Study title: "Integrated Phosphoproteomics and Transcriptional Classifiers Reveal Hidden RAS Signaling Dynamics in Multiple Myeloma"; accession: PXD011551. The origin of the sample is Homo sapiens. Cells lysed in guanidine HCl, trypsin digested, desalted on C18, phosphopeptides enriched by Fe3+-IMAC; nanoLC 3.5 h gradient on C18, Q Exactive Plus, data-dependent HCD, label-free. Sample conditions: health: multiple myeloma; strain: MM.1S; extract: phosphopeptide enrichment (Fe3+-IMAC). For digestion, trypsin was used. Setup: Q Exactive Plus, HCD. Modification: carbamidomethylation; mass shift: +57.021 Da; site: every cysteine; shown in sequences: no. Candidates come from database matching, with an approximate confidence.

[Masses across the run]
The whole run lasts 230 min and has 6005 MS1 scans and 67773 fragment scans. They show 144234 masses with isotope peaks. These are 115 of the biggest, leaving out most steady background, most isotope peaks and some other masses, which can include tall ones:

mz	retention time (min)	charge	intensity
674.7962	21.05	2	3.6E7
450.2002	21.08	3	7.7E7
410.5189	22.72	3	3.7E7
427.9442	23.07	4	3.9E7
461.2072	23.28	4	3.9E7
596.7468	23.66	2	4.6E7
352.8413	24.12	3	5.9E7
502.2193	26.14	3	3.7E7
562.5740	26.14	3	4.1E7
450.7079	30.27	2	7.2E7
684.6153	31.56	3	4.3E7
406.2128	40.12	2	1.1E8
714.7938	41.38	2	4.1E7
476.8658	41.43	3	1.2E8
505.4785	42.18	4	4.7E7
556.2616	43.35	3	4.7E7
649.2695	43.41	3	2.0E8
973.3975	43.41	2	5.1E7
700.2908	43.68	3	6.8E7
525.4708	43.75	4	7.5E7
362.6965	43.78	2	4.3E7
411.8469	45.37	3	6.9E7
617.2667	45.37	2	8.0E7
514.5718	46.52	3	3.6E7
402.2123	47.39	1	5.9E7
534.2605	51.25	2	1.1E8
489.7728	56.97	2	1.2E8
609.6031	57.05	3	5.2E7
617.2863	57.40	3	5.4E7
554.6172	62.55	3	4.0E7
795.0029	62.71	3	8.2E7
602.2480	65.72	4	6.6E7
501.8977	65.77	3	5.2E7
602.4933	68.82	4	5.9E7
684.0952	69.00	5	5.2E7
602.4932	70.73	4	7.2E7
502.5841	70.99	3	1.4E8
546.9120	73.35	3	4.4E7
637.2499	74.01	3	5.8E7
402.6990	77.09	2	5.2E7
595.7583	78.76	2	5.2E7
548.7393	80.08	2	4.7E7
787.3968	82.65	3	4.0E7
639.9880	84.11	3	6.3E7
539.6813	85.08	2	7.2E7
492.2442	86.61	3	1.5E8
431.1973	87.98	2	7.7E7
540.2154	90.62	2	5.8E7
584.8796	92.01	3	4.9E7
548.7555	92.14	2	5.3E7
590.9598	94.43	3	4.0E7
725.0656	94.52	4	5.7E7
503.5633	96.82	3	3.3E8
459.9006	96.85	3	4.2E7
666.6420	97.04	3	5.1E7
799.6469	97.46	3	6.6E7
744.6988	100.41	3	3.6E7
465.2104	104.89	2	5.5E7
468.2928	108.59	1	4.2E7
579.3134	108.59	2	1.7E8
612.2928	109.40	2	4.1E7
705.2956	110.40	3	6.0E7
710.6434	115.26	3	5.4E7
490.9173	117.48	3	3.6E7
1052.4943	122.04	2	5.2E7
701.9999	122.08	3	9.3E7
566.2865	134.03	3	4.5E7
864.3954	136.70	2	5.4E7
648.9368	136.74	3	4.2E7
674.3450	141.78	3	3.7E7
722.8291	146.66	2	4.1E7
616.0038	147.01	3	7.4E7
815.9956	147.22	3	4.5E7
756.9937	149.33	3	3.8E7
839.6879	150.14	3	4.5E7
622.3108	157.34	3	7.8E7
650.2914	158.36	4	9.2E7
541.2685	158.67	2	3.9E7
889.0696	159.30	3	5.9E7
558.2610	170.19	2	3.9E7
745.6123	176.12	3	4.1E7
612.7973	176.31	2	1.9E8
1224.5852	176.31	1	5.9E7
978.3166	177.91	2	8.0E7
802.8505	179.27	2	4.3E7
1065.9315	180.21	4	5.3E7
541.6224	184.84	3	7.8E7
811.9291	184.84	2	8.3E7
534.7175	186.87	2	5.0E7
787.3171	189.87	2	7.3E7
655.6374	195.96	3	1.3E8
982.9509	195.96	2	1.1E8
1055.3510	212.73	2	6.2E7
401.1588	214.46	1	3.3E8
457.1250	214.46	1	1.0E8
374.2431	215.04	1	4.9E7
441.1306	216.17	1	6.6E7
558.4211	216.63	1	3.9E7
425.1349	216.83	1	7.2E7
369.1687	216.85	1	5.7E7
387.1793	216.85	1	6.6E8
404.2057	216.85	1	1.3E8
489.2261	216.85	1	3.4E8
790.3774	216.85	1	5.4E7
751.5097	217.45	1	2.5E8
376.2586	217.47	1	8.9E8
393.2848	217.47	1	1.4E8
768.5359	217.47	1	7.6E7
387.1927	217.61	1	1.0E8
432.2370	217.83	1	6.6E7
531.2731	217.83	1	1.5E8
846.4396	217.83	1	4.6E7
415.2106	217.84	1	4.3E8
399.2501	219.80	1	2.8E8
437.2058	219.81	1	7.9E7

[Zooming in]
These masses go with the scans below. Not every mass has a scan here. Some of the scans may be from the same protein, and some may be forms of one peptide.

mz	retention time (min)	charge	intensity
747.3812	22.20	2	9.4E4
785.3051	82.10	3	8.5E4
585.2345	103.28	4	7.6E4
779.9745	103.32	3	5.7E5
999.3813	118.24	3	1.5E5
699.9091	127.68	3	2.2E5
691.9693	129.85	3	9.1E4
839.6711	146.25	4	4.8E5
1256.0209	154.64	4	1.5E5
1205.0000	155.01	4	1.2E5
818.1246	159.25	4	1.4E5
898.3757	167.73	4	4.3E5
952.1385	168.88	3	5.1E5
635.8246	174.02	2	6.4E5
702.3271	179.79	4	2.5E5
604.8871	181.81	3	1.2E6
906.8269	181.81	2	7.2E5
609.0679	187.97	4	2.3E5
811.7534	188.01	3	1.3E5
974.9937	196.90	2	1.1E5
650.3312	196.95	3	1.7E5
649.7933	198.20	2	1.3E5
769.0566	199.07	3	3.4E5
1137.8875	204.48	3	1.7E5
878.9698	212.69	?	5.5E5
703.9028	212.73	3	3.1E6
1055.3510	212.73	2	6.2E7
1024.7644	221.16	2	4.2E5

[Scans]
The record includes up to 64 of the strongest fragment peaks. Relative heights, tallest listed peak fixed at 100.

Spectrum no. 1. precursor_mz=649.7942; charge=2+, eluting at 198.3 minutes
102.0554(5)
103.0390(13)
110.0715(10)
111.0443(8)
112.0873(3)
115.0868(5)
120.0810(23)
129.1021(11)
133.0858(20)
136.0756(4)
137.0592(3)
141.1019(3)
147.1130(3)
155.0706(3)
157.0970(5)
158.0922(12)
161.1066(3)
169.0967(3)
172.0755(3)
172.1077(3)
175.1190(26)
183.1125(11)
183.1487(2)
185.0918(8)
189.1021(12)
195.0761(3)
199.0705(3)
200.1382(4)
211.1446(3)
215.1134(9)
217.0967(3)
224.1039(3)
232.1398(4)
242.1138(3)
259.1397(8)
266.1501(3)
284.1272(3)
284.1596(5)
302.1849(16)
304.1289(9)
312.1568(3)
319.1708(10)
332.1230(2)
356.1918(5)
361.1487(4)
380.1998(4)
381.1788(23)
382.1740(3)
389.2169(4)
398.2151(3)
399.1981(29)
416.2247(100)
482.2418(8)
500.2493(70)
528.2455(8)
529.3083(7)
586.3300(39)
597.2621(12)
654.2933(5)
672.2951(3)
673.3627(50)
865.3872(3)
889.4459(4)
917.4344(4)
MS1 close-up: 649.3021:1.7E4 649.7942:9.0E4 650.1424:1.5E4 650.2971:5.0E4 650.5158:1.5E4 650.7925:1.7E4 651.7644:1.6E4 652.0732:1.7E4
Peak annotations: {"175.1190": "y1", "232.1398": "y2", "319.1708": "y3", "416.2247": "y4", "529.3083": "y5", "586.3300": "y6", "673.3627": "y7", "199.0705": "b2", "312.1568": "b3", "158.0922": "y1-NH3", "215.1134": "y2-NH3", "398.2151": "y4-H2O", "399.1981": "y4-NH3", "889.4459": "y9-H3PO4", "381.1788": "b4-H3PO4", "528.2455": "b5-H3PO4", "672.2951": "b7-H3PO4", "284.1596": "a3", "157.0970": "PS-CO internal", "183.1487": "LP-CO internal", "185.0918": "PS internal", "211.1446": "LP internal", "224.1039": "PSG-H2O internal", "242.1138": "PSG internal", "112.0873": "imm(R-NH3)", "120.0810": "imm(F)"}
Sequences that fit:
1) (-17.03)-QSIS(+79.97)FSGLPSGR	very strong
Source protein: mRNA decay activator protein ZFP36 (ZFP36, P26651)

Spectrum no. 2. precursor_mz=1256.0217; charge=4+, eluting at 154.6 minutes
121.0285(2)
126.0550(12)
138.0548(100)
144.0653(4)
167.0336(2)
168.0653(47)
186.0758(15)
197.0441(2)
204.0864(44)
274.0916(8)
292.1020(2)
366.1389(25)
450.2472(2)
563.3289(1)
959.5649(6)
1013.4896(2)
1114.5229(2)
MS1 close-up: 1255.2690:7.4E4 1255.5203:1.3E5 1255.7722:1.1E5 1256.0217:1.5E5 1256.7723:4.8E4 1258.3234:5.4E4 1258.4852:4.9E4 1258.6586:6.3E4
Peak annotations: none made
Sequences that fit: no confident match

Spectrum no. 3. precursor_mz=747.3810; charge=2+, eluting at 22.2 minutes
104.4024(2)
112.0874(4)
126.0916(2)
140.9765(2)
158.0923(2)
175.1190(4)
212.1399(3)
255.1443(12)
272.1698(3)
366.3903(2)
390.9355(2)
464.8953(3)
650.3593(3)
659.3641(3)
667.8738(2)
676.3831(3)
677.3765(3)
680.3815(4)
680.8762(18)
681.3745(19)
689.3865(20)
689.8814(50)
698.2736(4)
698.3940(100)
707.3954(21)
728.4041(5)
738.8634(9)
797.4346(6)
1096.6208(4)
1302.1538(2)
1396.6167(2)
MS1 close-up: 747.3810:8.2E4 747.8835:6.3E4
Peak annotations: none made
Sequences that fit: no reliable match

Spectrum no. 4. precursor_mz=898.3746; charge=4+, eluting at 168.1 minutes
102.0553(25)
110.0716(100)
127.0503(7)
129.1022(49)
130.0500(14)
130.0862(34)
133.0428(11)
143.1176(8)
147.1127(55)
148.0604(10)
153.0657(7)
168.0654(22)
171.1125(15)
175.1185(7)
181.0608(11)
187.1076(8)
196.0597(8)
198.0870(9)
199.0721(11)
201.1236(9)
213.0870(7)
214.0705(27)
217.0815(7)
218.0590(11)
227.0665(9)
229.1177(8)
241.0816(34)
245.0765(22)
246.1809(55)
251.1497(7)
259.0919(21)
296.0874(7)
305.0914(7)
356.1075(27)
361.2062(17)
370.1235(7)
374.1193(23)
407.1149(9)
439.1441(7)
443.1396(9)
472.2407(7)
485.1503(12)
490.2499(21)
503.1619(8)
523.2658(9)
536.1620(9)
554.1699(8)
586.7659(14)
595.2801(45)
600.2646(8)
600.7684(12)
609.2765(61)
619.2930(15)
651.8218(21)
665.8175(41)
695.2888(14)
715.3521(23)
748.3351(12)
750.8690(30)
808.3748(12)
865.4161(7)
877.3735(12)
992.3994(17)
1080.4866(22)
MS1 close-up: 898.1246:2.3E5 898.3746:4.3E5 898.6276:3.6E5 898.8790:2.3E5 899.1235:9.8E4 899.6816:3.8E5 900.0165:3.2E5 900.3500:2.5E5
Peak annotations: none made
Sequences that fit: unidentified

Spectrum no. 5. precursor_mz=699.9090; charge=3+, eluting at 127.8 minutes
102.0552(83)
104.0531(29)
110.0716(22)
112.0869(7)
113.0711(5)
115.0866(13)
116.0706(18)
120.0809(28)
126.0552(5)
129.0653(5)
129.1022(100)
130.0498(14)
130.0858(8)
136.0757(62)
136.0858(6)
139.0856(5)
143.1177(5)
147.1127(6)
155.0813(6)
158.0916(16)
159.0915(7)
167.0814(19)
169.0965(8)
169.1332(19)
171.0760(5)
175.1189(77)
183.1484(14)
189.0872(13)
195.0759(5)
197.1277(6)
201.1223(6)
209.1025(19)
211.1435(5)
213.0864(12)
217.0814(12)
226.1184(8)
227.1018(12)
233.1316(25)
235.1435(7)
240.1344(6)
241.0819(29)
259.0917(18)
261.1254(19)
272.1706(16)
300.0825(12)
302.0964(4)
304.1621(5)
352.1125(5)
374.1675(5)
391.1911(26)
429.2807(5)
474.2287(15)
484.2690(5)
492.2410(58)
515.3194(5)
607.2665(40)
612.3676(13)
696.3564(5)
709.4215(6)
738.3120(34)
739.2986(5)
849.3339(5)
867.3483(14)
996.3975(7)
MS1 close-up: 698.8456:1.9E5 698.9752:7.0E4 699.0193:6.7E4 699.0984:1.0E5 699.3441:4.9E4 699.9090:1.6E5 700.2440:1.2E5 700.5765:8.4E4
Peak annotations: {"175.1189": "y1", "304.1621": "y2", "391.1911": "y3", "492.2410": "y4", "607.2665": "y5", "738.3120": "y6", "867.3483": "y7", "996.3975": "y8", "261.1254": "b2", "158.0916": "y1-NH3", "374.1675": "y3-NH3", "474.2287": "y4-H2O", "849.3339": "y7-H2O", "197.1277": "b2-CH4SO", "233.1316": "a2", "302.0964": "GED internal", "102.0552": "imm(E)", "104.0531": "imm(M)", "112.0869": "imm(R-NH3)"}
Sequences that fit:
1) M(+15.99)LGEDS(+79.97)DEEEEMDTSER	very strong
Source protein: Kanadaptin (SLC4A1AP, Q9BWU0)

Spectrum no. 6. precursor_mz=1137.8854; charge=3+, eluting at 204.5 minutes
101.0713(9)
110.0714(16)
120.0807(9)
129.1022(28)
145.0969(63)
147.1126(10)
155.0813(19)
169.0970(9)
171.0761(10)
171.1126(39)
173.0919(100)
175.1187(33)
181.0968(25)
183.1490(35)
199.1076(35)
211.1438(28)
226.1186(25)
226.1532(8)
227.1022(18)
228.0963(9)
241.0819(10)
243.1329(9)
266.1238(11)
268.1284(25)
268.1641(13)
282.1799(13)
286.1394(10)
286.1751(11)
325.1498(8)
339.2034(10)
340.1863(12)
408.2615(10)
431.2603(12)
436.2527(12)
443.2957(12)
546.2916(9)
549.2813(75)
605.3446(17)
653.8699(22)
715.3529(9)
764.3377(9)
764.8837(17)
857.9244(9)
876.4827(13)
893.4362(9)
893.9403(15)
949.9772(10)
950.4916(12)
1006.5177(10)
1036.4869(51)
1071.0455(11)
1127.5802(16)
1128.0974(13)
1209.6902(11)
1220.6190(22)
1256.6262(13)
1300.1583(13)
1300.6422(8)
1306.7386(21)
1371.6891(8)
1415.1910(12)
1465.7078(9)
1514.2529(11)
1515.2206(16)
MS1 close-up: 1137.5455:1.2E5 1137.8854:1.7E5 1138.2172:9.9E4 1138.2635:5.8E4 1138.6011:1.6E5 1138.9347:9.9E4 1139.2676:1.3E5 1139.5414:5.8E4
Peak annotations: {"175.1187": "y1", "549.2813": "y5", "1036.4869": "y10", "764.3377": "y14^2+", "173.0919": "b2", "286.1751": "b3", "715.3529": "b8", "1300.6422": "b27^2+", "764.8837": "y15-H3PO4^2+", "857.9244": "y17-H3PO4^2+", "893.4362": "y18-H3PO4^2+", "949.9772": "y19-H3PO4^2+", "1006.5177": "y20-H3PO4^2+", "1071.0455": "y21-H3PO4^2+", "1127.5802": "y22-H3PO4^2+", "1220.6190": "y24-H3PO4^2+", "1371.6891": "y28-H3PO4^2+", "1415.1910": "y29-H3PO4^2+", "1465.7078": "y30-H3PO4^2+", "1514.2529": "y31-H3PO4^2+", "155.0813": "b2-H2O", "268.1641": "b3-H2O", "145.0969": "a2", "169.0970": "PA internal", "171.1126": "PT-CO internal", "181.0968": "PT-H2O internal", "183.1490": "LP-CO internal", "199.1076": "PT internal", "211.1438": "LP internal", "226.1186": "PGA internal", "243.1329": "EL internal", "268.1284": "PTS-H2O internal", "282.1799": "ALP internal", "286.1394": "PTS internal", "120.0807": "imm(F)", "893.9403": "y18-H3PO4^2+ isotope"}
Sequences that fit:
1) TALPTSGSSAGELELLAGEVPARS(+79.97)PGAFDMSGVR selected as M+1	very strong
Source protein: Epsin-1 (EPN1, Q9Y6I3)

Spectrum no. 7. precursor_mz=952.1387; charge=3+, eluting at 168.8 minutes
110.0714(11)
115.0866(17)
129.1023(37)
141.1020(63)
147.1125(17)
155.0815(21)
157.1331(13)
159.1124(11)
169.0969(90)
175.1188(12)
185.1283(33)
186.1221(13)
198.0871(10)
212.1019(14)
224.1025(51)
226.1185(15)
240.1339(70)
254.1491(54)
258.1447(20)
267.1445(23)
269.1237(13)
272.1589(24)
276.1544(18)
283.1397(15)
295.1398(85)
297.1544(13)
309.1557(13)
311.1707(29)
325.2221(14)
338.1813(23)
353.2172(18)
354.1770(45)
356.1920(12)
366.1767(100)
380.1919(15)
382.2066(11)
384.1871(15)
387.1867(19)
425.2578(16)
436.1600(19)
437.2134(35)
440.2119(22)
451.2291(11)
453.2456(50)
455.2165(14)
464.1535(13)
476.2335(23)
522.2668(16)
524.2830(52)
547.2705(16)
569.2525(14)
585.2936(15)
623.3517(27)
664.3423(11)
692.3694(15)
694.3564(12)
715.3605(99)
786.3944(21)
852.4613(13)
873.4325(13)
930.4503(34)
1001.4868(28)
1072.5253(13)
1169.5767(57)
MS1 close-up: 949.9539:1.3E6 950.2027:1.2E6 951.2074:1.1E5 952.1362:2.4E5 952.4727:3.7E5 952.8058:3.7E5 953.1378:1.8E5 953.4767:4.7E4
Peak annotations: {"147.1125": "y1", "276.1544": "y2", "476.2335": "y4", "547.2705": "y5", "715.3605": "y7", "786.3944": "y8", "873.4325": "y9", "437.2134": "y9^2+", "930.4503": "y10", "1001.4868": "y11", "1072.5253": "y12", "1169.5767": "y13", "585.2936": "y13^2+", "185.1283": "b2", "272.1589": "b3", "129.1023": "y1-H2O", "258.1447": "y2-H2O", "387.1867": "y3-H2O", "254.1491": "b3-H2O", "353.2172": "b4-H2O", "157.1331": "a2", "226.1185": "PAG internal", "240.1339": "AAP internal", "283.1397": "PAGG internal", "297.1544": "AAPG internal", "311.1707": "AAPA internal", "354.1770": "PAGGA internal", "384.1871": "PAAGS internal", "440.2119": "PAAAE internal", "453.2456": "PAGGAV internal", "464.1535": "PGS(+79.97)AA internal", "569.2525": "PAAAEE internal"}
Sequences that fit:
1) LASVPAGGAVAVSAAPGS(+79.97)AAPAAGSAPAAAEEK	weak
2) LASVPAGGAVAVS(+79.97)AAPGSAAPAAGSAPAAAEEK	very weak
3) LAS(+79.97)VPAGGAVAVSAAPGSAAPAAGSAPAAAEEK	very weak
Too few site-determining ions to place the modification firmly.
Source protein: Large ribosomal subunit protein P2 (RPLP2, P05387)

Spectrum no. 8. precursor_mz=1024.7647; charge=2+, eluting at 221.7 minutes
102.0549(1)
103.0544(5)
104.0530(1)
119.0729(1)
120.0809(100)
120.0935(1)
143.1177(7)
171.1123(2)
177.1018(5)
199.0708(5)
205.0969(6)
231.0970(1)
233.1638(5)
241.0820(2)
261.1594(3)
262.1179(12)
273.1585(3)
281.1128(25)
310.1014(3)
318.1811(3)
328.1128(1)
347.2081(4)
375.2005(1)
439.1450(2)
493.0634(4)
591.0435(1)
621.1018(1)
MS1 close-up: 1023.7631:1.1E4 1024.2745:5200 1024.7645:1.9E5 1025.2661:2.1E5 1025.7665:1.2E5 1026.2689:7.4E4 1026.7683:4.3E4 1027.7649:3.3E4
Peak annotations: none made
Sequences that fit: no peptide assigned

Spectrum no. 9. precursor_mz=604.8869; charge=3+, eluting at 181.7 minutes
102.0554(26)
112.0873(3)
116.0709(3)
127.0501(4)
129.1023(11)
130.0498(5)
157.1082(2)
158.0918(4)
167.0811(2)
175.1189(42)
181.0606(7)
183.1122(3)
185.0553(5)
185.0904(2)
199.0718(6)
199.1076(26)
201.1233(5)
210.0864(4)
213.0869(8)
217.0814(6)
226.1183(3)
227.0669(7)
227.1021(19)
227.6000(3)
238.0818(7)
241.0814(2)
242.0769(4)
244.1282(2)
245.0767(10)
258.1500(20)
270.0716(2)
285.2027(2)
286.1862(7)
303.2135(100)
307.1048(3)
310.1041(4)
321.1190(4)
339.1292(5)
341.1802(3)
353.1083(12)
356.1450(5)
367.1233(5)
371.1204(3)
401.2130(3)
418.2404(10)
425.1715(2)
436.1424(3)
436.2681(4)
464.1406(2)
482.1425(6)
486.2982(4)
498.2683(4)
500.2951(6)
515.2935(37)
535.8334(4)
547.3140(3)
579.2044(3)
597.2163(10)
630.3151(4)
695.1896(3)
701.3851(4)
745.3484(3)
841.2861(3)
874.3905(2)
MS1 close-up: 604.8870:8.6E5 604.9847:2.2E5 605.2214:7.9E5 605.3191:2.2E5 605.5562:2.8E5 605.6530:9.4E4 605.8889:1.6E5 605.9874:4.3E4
Peak annotations: {"175.1189": "y1", "303.2135": "y2", "418.2404": "y3", "515.2935": "y4", "258.1500": "y4^2+", "630.3151": "y5", "745.3484": "y6", "874.3905": "y7", "227.1021": "b2", "356.1450": "b3", "695.1896": "b6", "157.1082": "y1-H2O", "158.0918": "y1-NH3", "285.2027": "y2-H2O", "286.1862": "y2-NH3", "401.2130": "y3-NH3", "498.2683": "y4-NH3", "597.2163": "b6-H3PO4", "841.2861": "b8-H3PO4", "199.1076": "a2", "185.0904": "DP-CO internal", "213.0869": "DP internal", "217.0814": "DE-CO internal", "227.0669": "DE-H2O internal", "244.1282": "DK internal", "245.0767": "DE internal", "341.1802": "PDK internal", "102.0554": "imm(E)", "112.0873": "imm(R-NH3)"}
Sequences that fit:
1) PEES(+79.97)GDEDEDDPDKR	very strong
Source protein: Histone deacetylase 1 (HDAC1, Q13547)

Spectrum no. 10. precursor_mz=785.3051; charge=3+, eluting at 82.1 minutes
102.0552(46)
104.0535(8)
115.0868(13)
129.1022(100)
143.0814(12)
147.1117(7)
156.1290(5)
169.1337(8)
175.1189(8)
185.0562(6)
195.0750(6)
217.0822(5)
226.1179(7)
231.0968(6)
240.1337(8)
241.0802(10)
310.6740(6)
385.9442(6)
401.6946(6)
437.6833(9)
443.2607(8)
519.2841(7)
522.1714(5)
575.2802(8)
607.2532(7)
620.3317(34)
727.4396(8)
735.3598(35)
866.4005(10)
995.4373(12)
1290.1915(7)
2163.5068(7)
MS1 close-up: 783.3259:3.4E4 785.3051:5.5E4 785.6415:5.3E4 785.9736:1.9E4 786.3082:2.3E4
Peak annotations: {"147.1117": "y1", "519.2841": "y4", "620.3317": "y5", "310.6740": "y5^2+", "735.3598": "y6", "866.4005": "y7", "995.4373": "y8", "575.2802": "b5", "129.1022": "y1-H2O", "437.6833": "b8-H3PO4^2+", "102.0552": "imm(E)", "104.0535": "imm(M)"}
Sequences that fit:
1) KM(+15.99)LGEDS(+79.97)DEEEEMDTSERK	strong
Source protein: Kanadaptin (SLC4A1AP, Q9BWU0)

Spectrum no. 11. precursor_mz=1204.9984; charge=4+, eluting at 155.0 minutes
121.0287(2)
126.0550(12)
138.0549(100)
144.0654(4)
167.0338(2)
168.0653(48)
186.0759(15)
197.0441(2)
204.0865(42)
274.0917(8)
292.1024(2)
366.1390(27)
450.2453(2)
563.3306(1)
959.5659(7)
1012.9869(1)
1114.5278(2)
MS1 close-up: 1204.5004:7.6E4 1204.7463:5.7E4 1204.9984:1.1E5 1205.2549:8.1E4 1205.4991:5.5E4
Peak annotations: none made
Sequences that fit: unknown

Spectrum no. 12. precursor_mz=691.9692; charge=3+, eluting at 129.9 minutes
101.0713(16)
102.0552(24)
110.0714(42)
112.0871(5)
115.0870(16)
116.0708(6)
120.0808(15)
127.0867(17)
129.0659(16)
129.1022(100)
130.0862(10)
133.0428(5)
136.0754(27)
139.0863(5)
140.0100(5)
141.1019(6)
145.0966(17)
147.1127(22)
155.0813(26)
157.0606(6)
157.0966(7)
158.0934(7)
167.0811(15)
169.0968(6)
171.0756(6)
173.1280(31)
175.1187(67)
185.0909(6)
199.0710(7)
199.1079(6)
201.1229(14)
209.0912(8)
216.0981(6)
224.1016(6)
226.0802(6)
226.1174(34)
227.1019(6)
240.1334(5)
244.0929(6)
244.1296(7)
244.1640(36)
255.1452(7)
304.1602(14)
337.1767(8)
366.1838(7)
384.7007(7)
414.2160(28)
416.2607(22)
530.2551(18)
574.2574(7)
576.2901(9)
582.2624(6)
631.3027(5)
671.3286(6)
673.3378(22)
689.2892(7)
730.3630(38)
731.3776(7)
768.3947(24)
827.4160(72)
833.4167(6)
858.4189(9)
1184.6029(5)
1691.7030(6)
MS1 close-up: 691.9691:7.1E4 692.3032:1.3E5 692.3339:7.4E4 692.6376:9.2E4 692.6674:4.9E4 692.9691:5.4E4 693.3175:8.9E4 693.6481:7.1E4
Peak annotations: {"175.1187": "y1", "416.2607": "y4", "576.2901": "y5", "673.3378": "y6", "337.1767": "y6^2+", "730.3630": "y7", "827.4160": "y8", "414.2160": "y8^2+", "201.1229": "b2", "158.0934": "y1-NH3", "173.1280": "a2", "216.0981": "SGA internal", "226.1174": "GAP internal", "112.0871": "imm(R-NH3)", "133.0428": "imm(C(cam))"}
Sequences that fit:
1) SLS(+79.97)TTNSSSSSGAPGPCGLAR	very weak
2) SLSTTNSSSS(+79.97)SGAPGPCGLAR	very weak
3) SLSTTNSSSSS(+79.97)GAPGPCGLAR	very weak
4) SLSTTNS(+79.97)SSSSGAPGPCGLAR	very weak
Too few site-determining ions to place the modification firmly.
Source protein: Myocardin-related transcription factor A (MRTFA, Q969V6), if the peptide is right

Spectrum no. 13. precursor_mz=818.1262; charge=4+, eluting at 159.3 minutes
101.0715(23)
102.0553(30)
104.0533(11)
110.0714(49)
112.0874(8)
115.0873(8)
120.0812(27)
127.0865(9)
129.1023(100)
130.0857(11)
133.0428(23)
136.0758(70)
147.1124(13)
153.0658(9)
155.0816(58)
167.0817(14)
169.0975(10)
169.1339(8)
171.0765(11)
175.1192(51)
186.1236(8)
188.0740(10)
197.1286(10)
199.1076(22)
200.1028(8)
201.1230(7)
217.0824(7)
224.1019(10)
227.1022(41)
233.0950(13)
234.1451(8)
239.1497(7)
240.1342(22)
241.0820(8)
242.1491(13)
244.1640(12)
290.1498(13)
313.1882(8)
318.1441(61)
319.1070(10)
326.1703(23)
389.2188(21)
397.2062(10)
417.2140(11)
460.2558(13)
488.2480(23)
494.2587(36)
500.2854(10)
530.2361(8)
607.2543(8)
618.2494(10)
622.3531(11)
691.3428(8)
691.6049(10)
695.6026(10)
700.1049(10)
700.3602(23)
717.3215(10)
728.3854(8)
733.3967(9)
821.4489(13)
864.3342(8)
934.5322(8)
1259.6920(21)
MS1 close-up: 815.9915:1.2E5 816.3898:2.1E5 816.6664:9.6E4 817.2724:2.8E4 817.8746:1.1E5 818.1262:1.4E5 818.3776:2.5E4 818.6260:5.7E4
Peak annotations: {"147.1124": "y1", "234.1451": "y2", "397.2062": "y3", "199.1076": "y3^2+", "494.2587": "y4", "622.3531": "y5", "821.4489": "y7", "934.5322": "y8", "1259.6920": "y11", "618.2494": "b6", "717.3215": "b7", "129.1023": "y1-H2O", "130.0857": "y1-NH3", "233.0950": "a2", "313.1882": "LAQ internal", "318.1441": "PGY internal", "326.1703": "PEV internal", "389.2188": "KPY internal", "417.2140": "PGYV internal", "488.2480": "PGYVA internal", "101.0715": "imm(Q)", "102.0553": "imm(E)", "104.0533": "imm(M)", "133.0428": "imm(C(cam))", "136.0758": "imm(Y)"}
Sequences that fit:
1) MEGKGDVM(+15.99)STACGT(+79.97)PGYVAPEVLAQKPYSK selected as M+2	very weak
2) MEGKGDVM(+15.99)STACGTPGY(+79.97)VAPEVLAQKPYSK selected as M+2	very weak
3) MEGKGDVM(+15.99)S(+79.97)TACGTPGYVAPEVLAQKPYSK selected as M+2	very weak
4) MEGKGDVM(+15.99)ST(+79.97)ACGTPGYVAPEVLAQKPYSK selected as M+2	very weak
Too few site-determining ions to place the modification firmly.
Source protein: Calcium/calmodulin-dependent protein kinase type 1D (CAMK1D, Q8IU85)

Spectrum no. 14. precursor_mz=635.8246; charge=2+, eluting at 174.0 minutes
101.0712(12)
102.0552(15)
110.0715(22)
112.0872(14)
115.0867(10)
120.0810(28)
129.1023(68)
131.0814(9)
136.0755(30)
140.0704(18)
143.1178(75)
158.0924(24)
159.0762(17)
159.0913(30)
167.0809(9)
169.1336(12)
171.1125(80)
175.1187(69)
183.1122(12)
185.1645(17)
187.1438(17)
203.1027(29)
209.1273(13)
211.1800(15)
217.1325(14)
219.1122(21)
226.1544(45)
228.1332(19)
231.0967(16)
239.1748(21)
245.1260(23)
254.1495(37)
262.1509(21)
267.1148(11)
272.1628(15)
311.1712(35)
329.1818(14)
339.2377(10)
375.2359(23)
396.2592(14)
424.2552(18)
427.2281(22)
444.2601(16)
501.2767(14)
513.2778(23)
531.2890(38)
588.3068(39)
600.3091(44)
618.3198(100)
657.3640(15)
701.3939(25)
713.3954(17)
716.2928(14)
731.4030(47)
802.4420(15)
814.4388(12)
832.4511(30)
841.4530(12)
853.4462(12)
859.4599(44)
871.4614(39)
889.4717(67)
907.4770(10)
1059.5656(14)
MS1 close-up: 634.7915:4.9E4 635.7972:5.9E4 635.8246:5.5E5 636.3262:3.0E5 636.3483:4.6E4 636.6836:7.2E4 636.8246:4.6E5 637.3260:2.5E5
Peak annotations: {"175.1187": "y1", "262.1509": "y2", "375.2359": "y3", "716.2928": "y6", "171.1125": "b2", "158.0924": "y1-NH3", "245.1260": "y2-NH3", "444.2601": "y4-H3PO4", "531.2890": "y5-H3PO4", "618.3198": "y6-H3PO4", "731.4030": "y7-H3PO4", "832.4511": "y8-H3PO4", "889.4717": "y9-H3PO4", "424.2552": "b5-H2O", "143.1178": "a2", "228.1332": "GLG internal", "254.1495": "LGT-H2O internal", "272.1628": "LGT internal", "329.1818": "GLGT internal", "112.0872": "imm(R-NH3)"}
Sequences that fit:
1) LGLGTLSSS(+79.97)LSR	moderate
2) LGLGTLSS(+79.97)SLSR	very weak
Too few site-determining ions to place the modification firmly.
Source protein: Myotubularin-related protein 5 (SBF1, O95248)

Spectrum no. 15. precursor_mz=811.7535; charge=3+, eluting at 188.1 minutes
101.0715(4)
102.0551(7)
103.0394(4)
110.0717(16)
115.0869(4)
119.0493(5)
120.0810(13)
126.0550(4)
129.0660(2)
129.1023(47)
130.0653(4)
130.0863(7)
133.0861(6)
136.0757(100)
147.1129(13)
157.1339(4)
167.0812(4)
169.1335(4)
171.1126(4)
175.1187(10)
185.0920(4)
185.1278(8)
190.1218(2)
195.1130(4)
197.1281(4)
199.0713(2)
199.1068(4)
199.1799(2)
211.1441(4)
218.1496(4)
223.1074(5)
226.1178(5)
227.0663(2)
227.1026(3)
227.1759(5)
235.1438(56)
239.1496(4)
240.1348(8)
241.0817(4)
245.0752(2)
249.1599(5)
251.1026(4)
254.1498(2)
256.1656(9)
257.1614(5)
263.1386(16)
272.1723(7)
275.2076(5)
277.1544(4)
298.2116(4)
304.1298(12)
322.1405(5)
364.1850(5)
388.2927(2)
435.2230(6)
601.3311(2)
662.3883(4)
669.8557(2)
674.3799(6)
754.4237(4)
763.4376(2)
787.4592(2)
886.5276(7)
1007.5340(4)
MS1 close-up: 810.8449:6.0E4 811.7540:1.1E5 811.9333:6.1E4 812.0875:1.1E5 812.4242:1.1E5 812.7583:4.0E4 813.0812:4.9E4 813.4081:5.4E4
Peak annotations: {"147.1129": "y1", "275.2076": "y2", "388.2927": "y3", "886.5276": "y8", "263.1386": "b2", "129.1023": "y1-H2O", "130.0863": "y1-NH3", "235.1438": "a2", "256.1656": "LAA internal", "298.2116": "LLA internal", "304.1298": "ASY-H2O internal", "322.1405": "ASY internal", "364.1850": "SYL internal", "435.2230": "ASYL internal", "136.0757": "imm(Y)"}
Sequences that fit:
1) YVASYLLAALGGNSS(+79.97)PSAKDIKK	weak
2) YVASYLLAALGGNS(+79.97)SPSAKDIKK	very weak
Too few site-determining ions to place the modification firmly.
Source protein: Large ribosomal subunit protein P2 (RPLP2, P05387), if the peptide is right

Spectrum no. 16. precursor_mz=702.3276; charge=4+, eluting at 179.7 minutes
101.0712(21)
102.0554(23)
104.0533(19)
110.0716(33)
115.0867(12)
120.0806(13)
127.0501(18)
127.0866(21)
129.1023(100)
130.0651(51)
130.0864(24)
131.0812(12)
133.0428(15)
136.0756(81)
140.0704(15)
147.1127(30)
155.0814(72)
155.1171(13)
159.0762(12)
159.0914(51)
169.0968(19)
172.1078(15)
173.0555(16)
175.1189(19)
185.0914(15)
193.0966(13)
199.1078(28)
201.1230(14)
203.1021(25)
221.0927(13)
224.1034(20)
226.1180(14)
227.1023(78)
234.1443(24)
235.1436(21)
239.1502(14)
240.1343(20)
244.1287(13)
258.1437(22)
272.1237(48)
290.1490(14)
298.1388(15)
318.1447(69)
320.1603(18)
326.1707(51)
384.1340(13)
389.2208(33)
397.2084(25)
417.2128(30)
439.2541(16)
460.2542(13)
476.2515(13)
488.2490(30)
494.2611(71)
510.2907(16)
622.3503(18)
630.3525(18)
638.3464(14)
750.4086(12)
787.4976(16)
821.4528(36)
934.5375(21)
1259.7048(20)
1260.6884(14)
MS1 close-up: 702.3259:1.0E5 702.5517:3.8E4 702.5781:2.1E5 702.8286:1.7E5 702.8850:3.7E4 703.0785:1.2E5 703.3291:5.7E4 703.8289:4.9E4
Peak annotations: {"147.1127": "y1", "234.1443": "y2", "397.2084": "y3", "199.1078": "y3^2+", "494.2611": "y4", "622.3503": "y5", "750.4086": "y6", "821.4528": "y7", "934.5375": "y8", "1259.7048": "y11", "630.3525": "y11^2+", "173.0555": "b2", "272.1237": "b3", "129.1023": "y1-H2O", "130.0864": "y1-NH3", "476.2515": "y4-H2O", "244.1287": "a3", "298.1388": "APE internal", "318.1447": "PGY internal", "320.1603": "GYV internal", "326.1707": "PEV internal", "389.2208": "KPY internal", "417.2128": "PGYV internal", "439.2541": "PEVL internal", "488.2490": "PGYVA internal", "510.2907": "PEVLA internal", "638.3464": "PEVLAQ internal", "101.0712": "imm(Q)", "102.0554": "imm(E)", "104.0533": "imm(M)", "133.0428": "imm(C(cam))", "136.0756": "imm(Y)"}
Sequences that fit:
1) GDVMSTACGT(+79.97)PGYVAPEVLAQKPYSK	weak
2) GDVMS(+79.97)TACGTPGYVAPEVLAQKPYSK	very weak
3) GDVMST(+79.97)ACGTPGYVAPEVLAQKPYSK	very weak
4) GDVMSTACGTPGY(+79.97)VAPEVLAQKPYSK	very weak
Too few site-determining ions to place the modification firmly.
Source protein: Calcium/calmodulin-dependent protein kinase type 1D (CAMK1D, Q8IU85)

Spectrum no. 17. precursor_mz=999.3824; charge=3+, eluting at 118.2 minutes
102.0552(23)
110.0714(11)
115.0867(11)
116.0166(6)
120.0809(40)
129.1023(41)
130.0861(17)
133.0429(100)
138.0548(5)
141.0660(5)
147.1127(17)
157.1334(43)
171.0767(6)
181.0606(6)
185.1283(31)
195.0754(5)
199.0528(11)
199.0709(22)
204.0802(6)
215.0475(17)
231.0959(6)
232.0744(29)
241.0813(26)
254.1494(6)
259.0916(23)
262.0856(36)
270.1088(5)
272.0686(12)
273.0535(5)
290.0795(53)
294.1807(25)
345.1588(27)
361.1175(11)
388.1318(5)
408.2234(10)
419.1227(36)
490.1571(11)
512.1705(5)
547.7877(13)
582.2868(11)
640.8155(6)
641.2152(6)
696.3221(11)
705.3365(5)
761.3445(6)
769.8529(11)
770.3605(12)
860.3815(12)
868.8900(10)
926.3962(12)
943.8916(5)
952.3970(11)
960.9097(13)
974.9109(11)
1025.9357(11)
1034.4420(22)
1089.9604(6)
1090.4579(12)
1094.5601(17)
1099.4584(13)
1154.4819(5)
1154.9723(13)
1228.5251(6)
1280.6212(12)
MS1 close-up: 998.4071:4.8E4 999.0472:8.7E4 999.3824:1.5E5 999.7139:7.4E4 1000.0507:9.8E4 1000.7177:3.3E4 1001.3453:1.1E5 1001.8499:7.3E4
Peak annotations: {"147.1127": "y1", "294.1807": "y2", "408.2234": "y3", "582.2868": "y5", "696.3221": "y6", "1094.5601": "y10", "547.7877": "y10^2+", "1280.6212": "y12", "640.8155": "y12^2+", "705.3365": "y13^2+", "769.8529": "y14^2+", "185.1283": "b2", "345.1588": "b3", "129.1023": "y1-H2O", "130.0861": "y1-NH3", "761.3445": "y14-NH3^2+", "868.8900": "y16-H3PO4^2+", "926.3962": "y17-H3PO4^2+", "157.1334": "a2", "361.1175": "ACE internal", "388.1318": "EEE internal", "419.1227": "CEE internal", "490.1571": "ACEE internal", "102.0552": "imm(E)", "120.0809": "imm(F)", "133.0429": "imm(C(cam))", "770.3605": "y14^2+ isotope"}
Sequences that fit:
1) IACEEEFS(+79.97)DS(+79.97)EEEGEGGRKNSSNFK selected as M+1	very strong
Source protein: Histone deacetylase 1 (HDAC1, Q13547)

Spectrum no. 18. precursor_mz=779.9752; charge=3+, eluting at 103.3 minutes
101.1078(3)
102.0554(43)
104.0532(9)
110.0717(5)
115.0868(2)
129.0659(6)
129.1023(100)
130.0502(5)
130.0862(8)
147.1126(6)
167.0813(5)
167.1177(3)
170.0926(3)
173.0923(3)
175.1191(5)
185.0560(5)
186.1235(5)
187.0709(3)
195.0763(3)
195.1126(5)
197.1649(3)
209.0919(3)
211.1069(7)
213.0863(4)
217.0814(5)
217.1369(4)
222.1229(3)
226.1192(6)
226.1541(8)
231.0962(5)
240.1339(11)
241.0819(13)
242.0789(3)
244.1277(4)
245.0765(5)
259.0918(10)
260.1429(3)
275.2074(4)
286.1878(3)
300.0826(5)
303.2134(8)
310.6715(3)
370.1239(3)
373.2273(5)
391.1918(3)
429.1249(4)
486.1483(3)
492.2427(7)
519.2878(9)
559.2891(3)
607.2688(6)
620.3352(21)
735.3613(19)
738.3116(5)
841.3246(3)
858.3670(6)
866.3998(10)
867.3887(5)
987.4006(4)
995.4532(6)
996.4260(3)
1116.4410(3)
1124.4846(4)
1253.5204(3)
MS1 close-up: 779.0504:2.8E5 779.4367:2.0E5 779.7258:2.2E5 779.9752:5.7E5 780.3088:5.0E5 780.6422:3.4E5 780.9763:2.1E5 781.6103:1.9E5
Against scan 10, the neutral mass is about 15.99 Da lighter. The peaks in common include scan 10's y1, y4, y5, y5^2+, y6, y7 and y8. Moved by the same mass: that scan's b5 to 559.2891.
Peak annotations: {"147.1126": "y1", "303.2134": "y2", "519.2878": "y4", "620.3352": "y5", "310.6715": "y5^2+", "735.3613": "y6", "866.3998": "y7", "995.4532": "y8", "1124.4846": "y9", "1253.5204": "y10", "260.1429": "b2", "373.2273": "b3", "559.2891": "b5", "841.3246": "b7", "129.1023": "y1-H2O", "130.0862": "y1-NH3", "286.1878": "y2-NH3", "858.3670": "b8-H3PO4", "987.4006": "b9-H3PO4", "1116.4410": "b10-H3PO4", "101.1078": "a1", "102.0554": "imm(E)", "104.0532": "imm(M)"}
Sequences that fit:
1) KMLGEDS(+79.97)DEEEEMDTSERK	very strong
Source protein: Kanadaptin (SLC4A1AP, Q9BWU0)

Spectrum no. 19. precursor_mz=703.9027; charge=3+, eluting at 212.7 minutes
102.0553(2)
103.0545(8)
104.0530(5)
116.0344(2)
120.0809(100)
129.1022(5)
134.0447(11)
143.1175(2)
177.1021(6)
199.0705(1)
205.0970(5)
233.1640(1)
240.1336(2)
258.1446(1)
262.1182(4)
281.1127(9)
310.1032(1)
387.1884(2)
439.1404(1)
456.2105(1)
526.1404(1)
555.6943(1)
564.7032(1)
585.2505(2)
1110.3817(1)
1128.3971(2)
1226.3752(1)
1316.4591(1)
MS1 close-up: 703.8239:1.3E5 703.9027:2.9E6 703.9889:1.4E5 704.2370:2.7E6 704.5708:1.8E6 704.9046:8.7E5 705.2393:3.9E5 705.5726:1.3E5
Peak annotations: {"134.0447": "y1", "281.1127": "y2", "258.1446": "b2", "387.1884": "b3", "116.0344": "y1-H2O", "240.1336": "b2-H2O", "456.2105": "b4-H3PO4", "585.2505": "b5-H3PO4", "1226.3752": "b10-H3PO4", "177.1021": "GF-CO internal", "205.0970": "GF internal", "262.1182": "GFG internal", "102.0553": "imm(E)", "104.0530": "imm(M)", "120.0809": "imm(F)"}
Sequences that fit:
1) KEES(+79.97)EES(+79.97)DDDMGFGLFD	strong
Source protein: Large ribosomal subunit protein P2 (RPLP2, P05387) (or a close relative)

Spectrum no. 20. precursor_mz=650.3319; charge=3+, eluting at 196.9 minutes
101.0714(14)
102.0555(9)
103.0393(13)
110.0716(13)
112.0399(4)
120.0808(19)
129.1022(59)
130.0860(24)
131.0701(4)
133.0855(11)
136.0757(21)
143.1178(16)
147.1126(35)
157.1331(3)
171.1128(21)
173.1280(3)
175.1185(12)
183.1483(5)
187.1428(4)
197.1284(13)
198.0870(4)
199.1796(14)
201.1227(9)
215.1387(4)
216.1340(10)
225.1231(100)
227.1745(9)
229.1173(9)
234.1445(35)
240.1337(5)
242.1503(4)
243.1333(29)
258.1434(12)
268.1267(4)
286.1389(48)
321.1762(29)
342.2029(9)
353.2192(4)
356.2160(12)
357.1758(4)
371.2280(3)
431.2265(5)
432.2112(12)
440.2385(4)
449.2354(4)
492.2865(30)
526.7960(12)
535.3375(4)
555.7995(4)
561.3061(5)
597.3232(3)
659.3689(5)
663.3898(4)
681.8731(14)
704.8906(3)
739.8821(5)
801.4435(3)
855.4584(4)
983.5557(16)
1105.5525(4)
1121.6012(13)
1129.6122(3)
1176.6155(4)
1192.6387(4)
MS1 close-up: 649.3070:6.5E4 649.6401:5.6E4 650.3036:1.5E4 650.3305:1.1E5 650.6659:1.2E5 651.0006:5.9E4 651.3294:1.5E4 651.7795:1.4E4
Peak annotations: {"147.1126": "y1", "234.1445": "y2", "321.1762": "y3", "449.2354": "y4", "225.1231": "y4^2+", "659.3689": "y6", "983.5557": "y9", "492.2865": "y9^2+", "739.8821": "y14^2+", "243.1333": "b2", "356.2160": "b3", "129.1022": "y1-H2O", "130.0860": "y1-NH3", "216.1340": "y2-H2O", "431.2265": "y4-H2O", "432.2112": "y4-NH3", "526.7960": "y10-H3PO4^2+", "1121.6012": "b11-H3PO4", "561.3061": "b11-H3PO4^2+", "1192.6387": "b12-H3PO4", "102.0555": "a1", "215.1387": "a2", "143.1178": "GL-CO internal", "171.1128": "GL internal", "199.1796": "LL-CO internal", "201.1227": "LD-CO internal", "227.1745": "LL internal", "229.1173": "LD internal", "242.1503": "LQ internal", "286.1389": "LDG internal", "342.2029": "LLD internal", "357.1758": "DGLA internal", "535.3375": "PRAPL internal", "663.3898": "PRAPLQ internal", "101.0714": "imm(Q)"}
Sequences that fit:
1) (+42.01)-SLLDGLASS(+79.97)PRAPLQSSK	very strong
Source protein: Transforming growth factor beta regulator 1 (TBRG1, Q3YBR2)

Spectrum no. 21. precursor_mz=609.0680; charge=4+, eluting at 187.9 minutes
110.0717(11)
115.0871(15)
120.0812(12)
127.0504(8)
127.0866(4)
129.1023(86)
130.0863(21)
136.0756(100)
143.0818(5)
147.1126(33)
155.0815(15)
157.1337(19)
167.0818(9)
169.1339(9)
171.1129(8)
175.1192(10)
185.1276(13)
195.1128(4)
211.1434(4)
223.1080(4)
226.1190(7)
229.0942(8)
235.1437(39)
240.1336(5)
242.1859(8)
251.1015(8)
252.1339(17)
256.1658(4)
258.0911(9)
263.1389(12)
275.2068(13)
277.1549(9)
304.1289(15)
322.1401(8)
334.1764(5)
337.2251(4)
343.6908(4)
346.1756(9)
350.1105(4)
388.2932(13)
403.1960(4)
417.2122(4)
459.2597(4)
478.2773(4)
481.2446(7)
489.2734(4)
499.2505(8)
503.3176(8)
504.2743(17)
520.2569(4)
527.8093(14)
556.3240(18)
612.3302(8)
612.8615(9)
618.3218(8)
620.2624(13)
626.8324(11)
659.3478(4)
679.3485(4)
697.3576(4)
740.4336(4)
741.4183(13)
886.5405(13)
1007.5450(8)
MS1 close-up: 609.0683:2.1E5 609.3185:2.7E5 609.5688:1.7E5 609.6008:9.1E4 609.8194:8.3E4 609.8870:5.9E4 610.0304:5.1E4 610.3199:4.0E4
Peak annotations: {"147.1126": "y1", "275.2068": "y2", "388.2932": "y3", "503.3176": "y4", "211.1434": "y5^3+", "886.5405": "y8", "263.1389": "b2", "334.1764": "b3", "697.3576": "b6", "129.1023": "y1-H2O", "130.0863": "y1-NH3", "478.2773": "y9-H3PO4^2+", "403.1960": "b4-H2O", "679.3485": "b6-H2O", "235.1437": "a2", "229.0942": "GGN internal", "256.1658": "LAA internal", "304.1289": "ASY-H2O internal", "322.1401": "ASY internal", "499.2505": "PSAKD internal", "136.0756": "imm(Y)"}
Sequences that fit:
1) YVASYLLAALGGNSS(+79.97)PSAKDIKK	moderate
2) YVASYLLAALGGNS(+79.97)SPSAKDIKK	very weak
Too few site-determining ions to place the modification firmly.
Source protein: Large ribosomal subunit protein P2 (RPLP2, P05387)

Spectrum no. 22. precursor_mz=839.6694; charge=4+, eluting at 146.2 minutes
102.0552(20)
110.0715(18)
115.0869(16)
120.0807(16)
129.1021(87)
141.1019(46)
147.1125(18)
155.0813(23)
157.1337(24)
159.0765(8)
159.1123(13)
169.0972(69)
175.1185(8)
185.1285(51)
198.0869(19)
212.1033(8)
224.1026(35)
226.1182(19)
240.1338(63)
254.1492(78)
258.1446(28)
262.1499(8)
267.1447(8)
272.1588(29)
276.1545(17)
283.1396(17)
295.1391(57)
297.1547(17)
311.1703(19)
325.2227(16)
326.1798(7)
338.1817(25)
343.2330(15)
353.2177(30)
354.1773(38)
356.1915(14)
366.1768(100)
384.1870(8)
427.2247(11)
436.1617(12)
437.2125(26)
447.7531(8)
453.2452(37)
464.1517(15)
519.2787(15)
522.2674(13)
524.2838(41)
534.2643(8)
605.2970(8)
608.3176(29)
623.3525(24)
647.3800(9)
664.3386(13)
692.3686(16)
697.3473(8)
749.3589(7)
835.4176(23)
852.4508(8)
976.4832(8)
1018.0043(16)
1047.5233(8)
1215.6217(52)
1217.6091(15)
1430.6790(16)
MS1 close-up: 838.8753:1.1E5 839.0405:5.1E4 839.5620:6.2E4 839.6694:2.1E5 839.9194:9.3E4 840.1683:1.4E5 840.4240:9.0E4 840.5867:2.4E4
Peak annotations: {"147.1125": "y1", "276.1545": "y2", "519.2787": "y4", "647.3800": "y5", "976.4832": "y8", "1047.5233": "y9", "1215.6217": "y11", "608.3176": "y11^2+", "835.4176": "y17^2+", "185.1285": "b2", "272.1588": "b3", "129.1021": "y1-H2O", "258.1446": "y2-H2O", "1018.0043": "y22-H3PO4^2+", "1217.6091": "y27-H3PO4^2+", "254.1492": "b3-H2O", "353.2177": "b4-H2O", "157.1337": "a2", "226.1182": "PAG internal", "240.1338": "AAP internal", "283.1396": "PAGG internal", "297.1547": "AAPG internal", "311.1703": "AAPA internal", "354.1773": "PAGGA internal", "384.1870": "PAAGS internal", "453.2452": "PAGGAV internal", "464.1517": "PGS(+79.97)AA internal", "102.0552": "imm(E)"}
Sequences that fit:
1) LASVPAGGAVAVSAAPGS(+79.97)AAPAAGSAPAAAEEKKDEK selected as M+1	moderate
2) LASVPAGGAVAVS(+79.97)AAPGSAAPAAGSAPAAAEEKKDEK selected as M+1	very weak
Too few site-determining ions to place the modification firmly.
Source protein: Large ribosomal subunit protein P2 (RPLP2, P05387)

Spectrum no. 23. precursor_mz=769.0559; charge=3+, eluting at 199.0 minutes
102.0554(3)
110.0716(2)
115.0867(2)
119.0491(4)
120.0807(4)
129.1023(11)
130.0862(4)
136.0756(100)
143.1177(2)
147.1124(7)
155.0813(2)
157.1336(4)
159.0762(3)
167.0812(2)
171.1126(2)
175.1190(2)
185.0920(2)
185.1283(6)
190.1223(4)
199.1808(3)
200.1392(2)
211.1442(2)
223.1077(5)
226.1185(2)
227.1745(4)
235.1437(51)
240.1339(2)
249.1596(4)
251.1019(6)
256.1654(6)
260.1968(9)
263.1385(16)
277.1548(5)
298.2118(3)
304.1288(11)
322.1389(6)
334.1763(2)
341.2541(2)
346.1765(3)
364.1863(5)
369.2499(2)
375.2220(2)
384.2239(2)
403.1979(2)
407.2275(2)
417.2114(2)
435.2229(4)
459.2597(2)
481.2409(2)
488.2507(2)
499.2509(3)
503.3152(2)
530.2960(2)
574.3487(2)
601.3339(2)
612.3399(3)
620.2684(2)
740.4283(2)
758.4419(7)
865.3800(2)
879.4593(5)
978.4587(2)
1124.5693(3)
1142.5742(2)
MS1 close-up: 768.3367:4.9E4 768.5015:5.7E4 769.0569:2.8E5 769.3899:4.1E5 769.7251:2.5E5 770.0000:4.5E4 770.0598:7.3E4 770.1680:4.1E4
Peak annotations: {"147.1124": "y1", "260.1968": "y2", "375.2220": "y3", "503.3152": "y4", "574.3487": "y5", "758.4419": "y7", "263.1385": "b2", "334.1763": "b3", "129.1023": "y1-H2O", "130.0862": "y1-NH3", "740.4283": "y7-H2O", "1142.5742": "y12-H3PO4", "403.1979": "b4-H2O", "235.1437": "a2", "143.1177": "VA-CO internal", "157.1336": "LA-CO internal", "159.0762": "AS internal", "167.0812": "PS-H2O internal", "171.1126": "VA internal", "185.0920": "PS internal", "185.1283": "LA internal", "199.1808": "LL-CO internal", "200.1392": "AK internal", "223.1077": "SY-CO internal", "227.1745": "LL internal", "249.1596": "YL-CO internal", "251.1019": "SY internal", "256.1654": "LAA internal", "277.1548": "YL internal", "298.2118": "LLA internal", "304.1288": "ASY-H2O internal", "322.1389": "ASY internal", "346.1765": "SYL-H2O internal", "364.1863": "SYL internal", "369.2499": "LLAA internal", "384.2239": "PSAK internal", "435.2229": "ASYL internal", "499.2509": "PSAKD internal", "136.0756": "imm(Y)"}
Sequences that fit:
1) YVASYLLAALGGNSS(+79.97)PSAKDIK	moderate
2) YVASYLLAALGGNS(+79.97)SPSAKDIK	very weak
Too few site-determining ions to place the modification firmly.
Source protein: Large ribosomal subunit protein P2 (RPLP2, P05387)

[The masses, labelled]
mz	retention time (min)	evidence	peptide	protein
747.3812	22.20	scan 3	not assigned	-
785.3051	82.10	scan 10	KM(+15.99)LGEDS(+79.97)DEEEEMDTSERK	SLC4A1AP
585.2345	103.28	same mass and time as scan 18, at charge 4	KMLGEDS(+79.97)DEEEEMDTSERK	SLC4A1AP
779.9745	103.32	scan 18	KMLGEDS(+79.97)DEEEEMDTSERK	SLC4A1AP
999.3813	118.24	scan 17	IACEEEFS(+79.97)DS(+79.97)EEEGEGGRKNSSNFK selected as M+1	HDAC1
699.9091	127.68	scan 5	M(+15.99)LGEDS(+79.97)DEEEEMDTSER	SLC4A1AP
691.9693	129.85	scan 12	SLS(+79.97)TTNSSSSSGAPGPCGLAR (only a guess)	MRTFA, if the peptide is right
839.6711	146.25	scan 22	LASVPAGGAVAVSAAPGS(+79.97)AAPAAGSAPAAAEEKKDEK selected as M+1 (site uncertain)	RPLP2
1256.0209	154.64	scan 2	not assigned	-
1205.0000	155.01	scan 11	not assigned	-
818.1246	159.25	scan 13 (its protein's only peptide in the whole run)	MEGKGDVM(+15.99)STACGT(+79.97)PGYVAPEVLAQKPYSK selected as M+2 (site uncertain)	CAMK1D (rests on one peptide)
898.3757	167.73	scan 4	not assigned	-
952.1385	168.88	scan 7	LASVPAGGAVAVSAAPGS(+79.97)AAPAAGSAPAAAEEK (site uncertain)	RPLP2
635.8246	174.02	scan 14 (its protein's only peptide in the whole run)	LGLGTLSSS(+79.97)LSR (site uncertain)	SBF1 (rests on one peptide)
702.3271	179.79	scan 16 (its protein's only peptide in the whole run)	GDVMSTACGT(+79.97)PGYVAPEVLAQKPYSK (site uncertain)	CAMK1D (rests on one peptide)
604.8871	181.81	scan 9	PEES(+79.97)GDEDEDDPDKR	HDAC1
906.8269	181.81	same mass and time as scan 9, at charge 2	PEES(+79.97)GDEDEDDPDKR	HDAC1
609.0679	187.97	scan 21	YVASYLLAALGGNSS(+79.97)PSAKDIKK (site uncertain)	RPLP2
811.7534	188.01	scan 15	YVASYLLAALGGNSS(+79.97)PSAKDIKK (only a guess)	RPLP2, if the peptide is right
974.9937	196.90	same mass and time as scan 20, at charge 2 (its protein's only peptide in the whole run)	(+42.01)-SLLDGLASS(+79.97)PRAPLQSSK	TBRG1 (rests on one peptide)
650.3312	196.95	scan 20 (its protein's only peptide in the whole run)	(+42.01)-SLLDGLASS(+79.97)PRAPLQSSK	TBRG1 (rests on one peptide)
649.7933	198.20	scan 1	(-17.03)-QSIS(+79.97)FSGLPSGR	ZFP36
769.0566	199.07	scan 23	YVASYLLAALGGNSS(+79.97)PSAKDIK (site uncertain)	RPLP2
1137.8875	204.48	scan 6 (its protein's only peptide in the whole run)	TALPTSGSSAGELELLAGEVPARS(+79.97)PGAFDMSGVR selected as M+1	EPN1 (rests on one peptide)
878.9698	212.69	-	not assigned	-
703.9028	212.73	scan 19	KEES(+79.97)EES(+79.97)DDDMGFGLFD	RPLP2 (or a close relative)
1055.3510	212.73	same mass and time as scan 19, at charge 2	KEES(+79.97)EES(+79.97)DDDMGFGLFD	RPLP2 (or a close relative)
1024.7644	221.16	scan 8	not assigned	-

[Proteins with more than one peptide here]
- Scans 5, 10 and 18: 2 peptides of Kanadaptin (SLC4A1AP, Q9BWU0). These scans cover residues 252-270 of its 742 residues.
- Scans 7, 19, 21, 22 and 23: 5 peptides of Large ribosomal subunit protein P2 (RPLP2, P05387). These scans cover residues 3-25 and 62-115 of its 115 residues. 1 of the peptides could also come from a close relative. Scan 15 may belong here too.
- Scans 9 and 17: 2 peptides of Histone deacetylase 1 (HDAC1, Q13547). These scans cover residues 390-404 and 414-438 of its 482 residues.
- Scans 13 and 16: 2 peptides of Calcium/calmodulin-dependent protein kinase type 1D (CAMK1D, Q8IU85). These scans cover residues 171-200 of its 385 residues.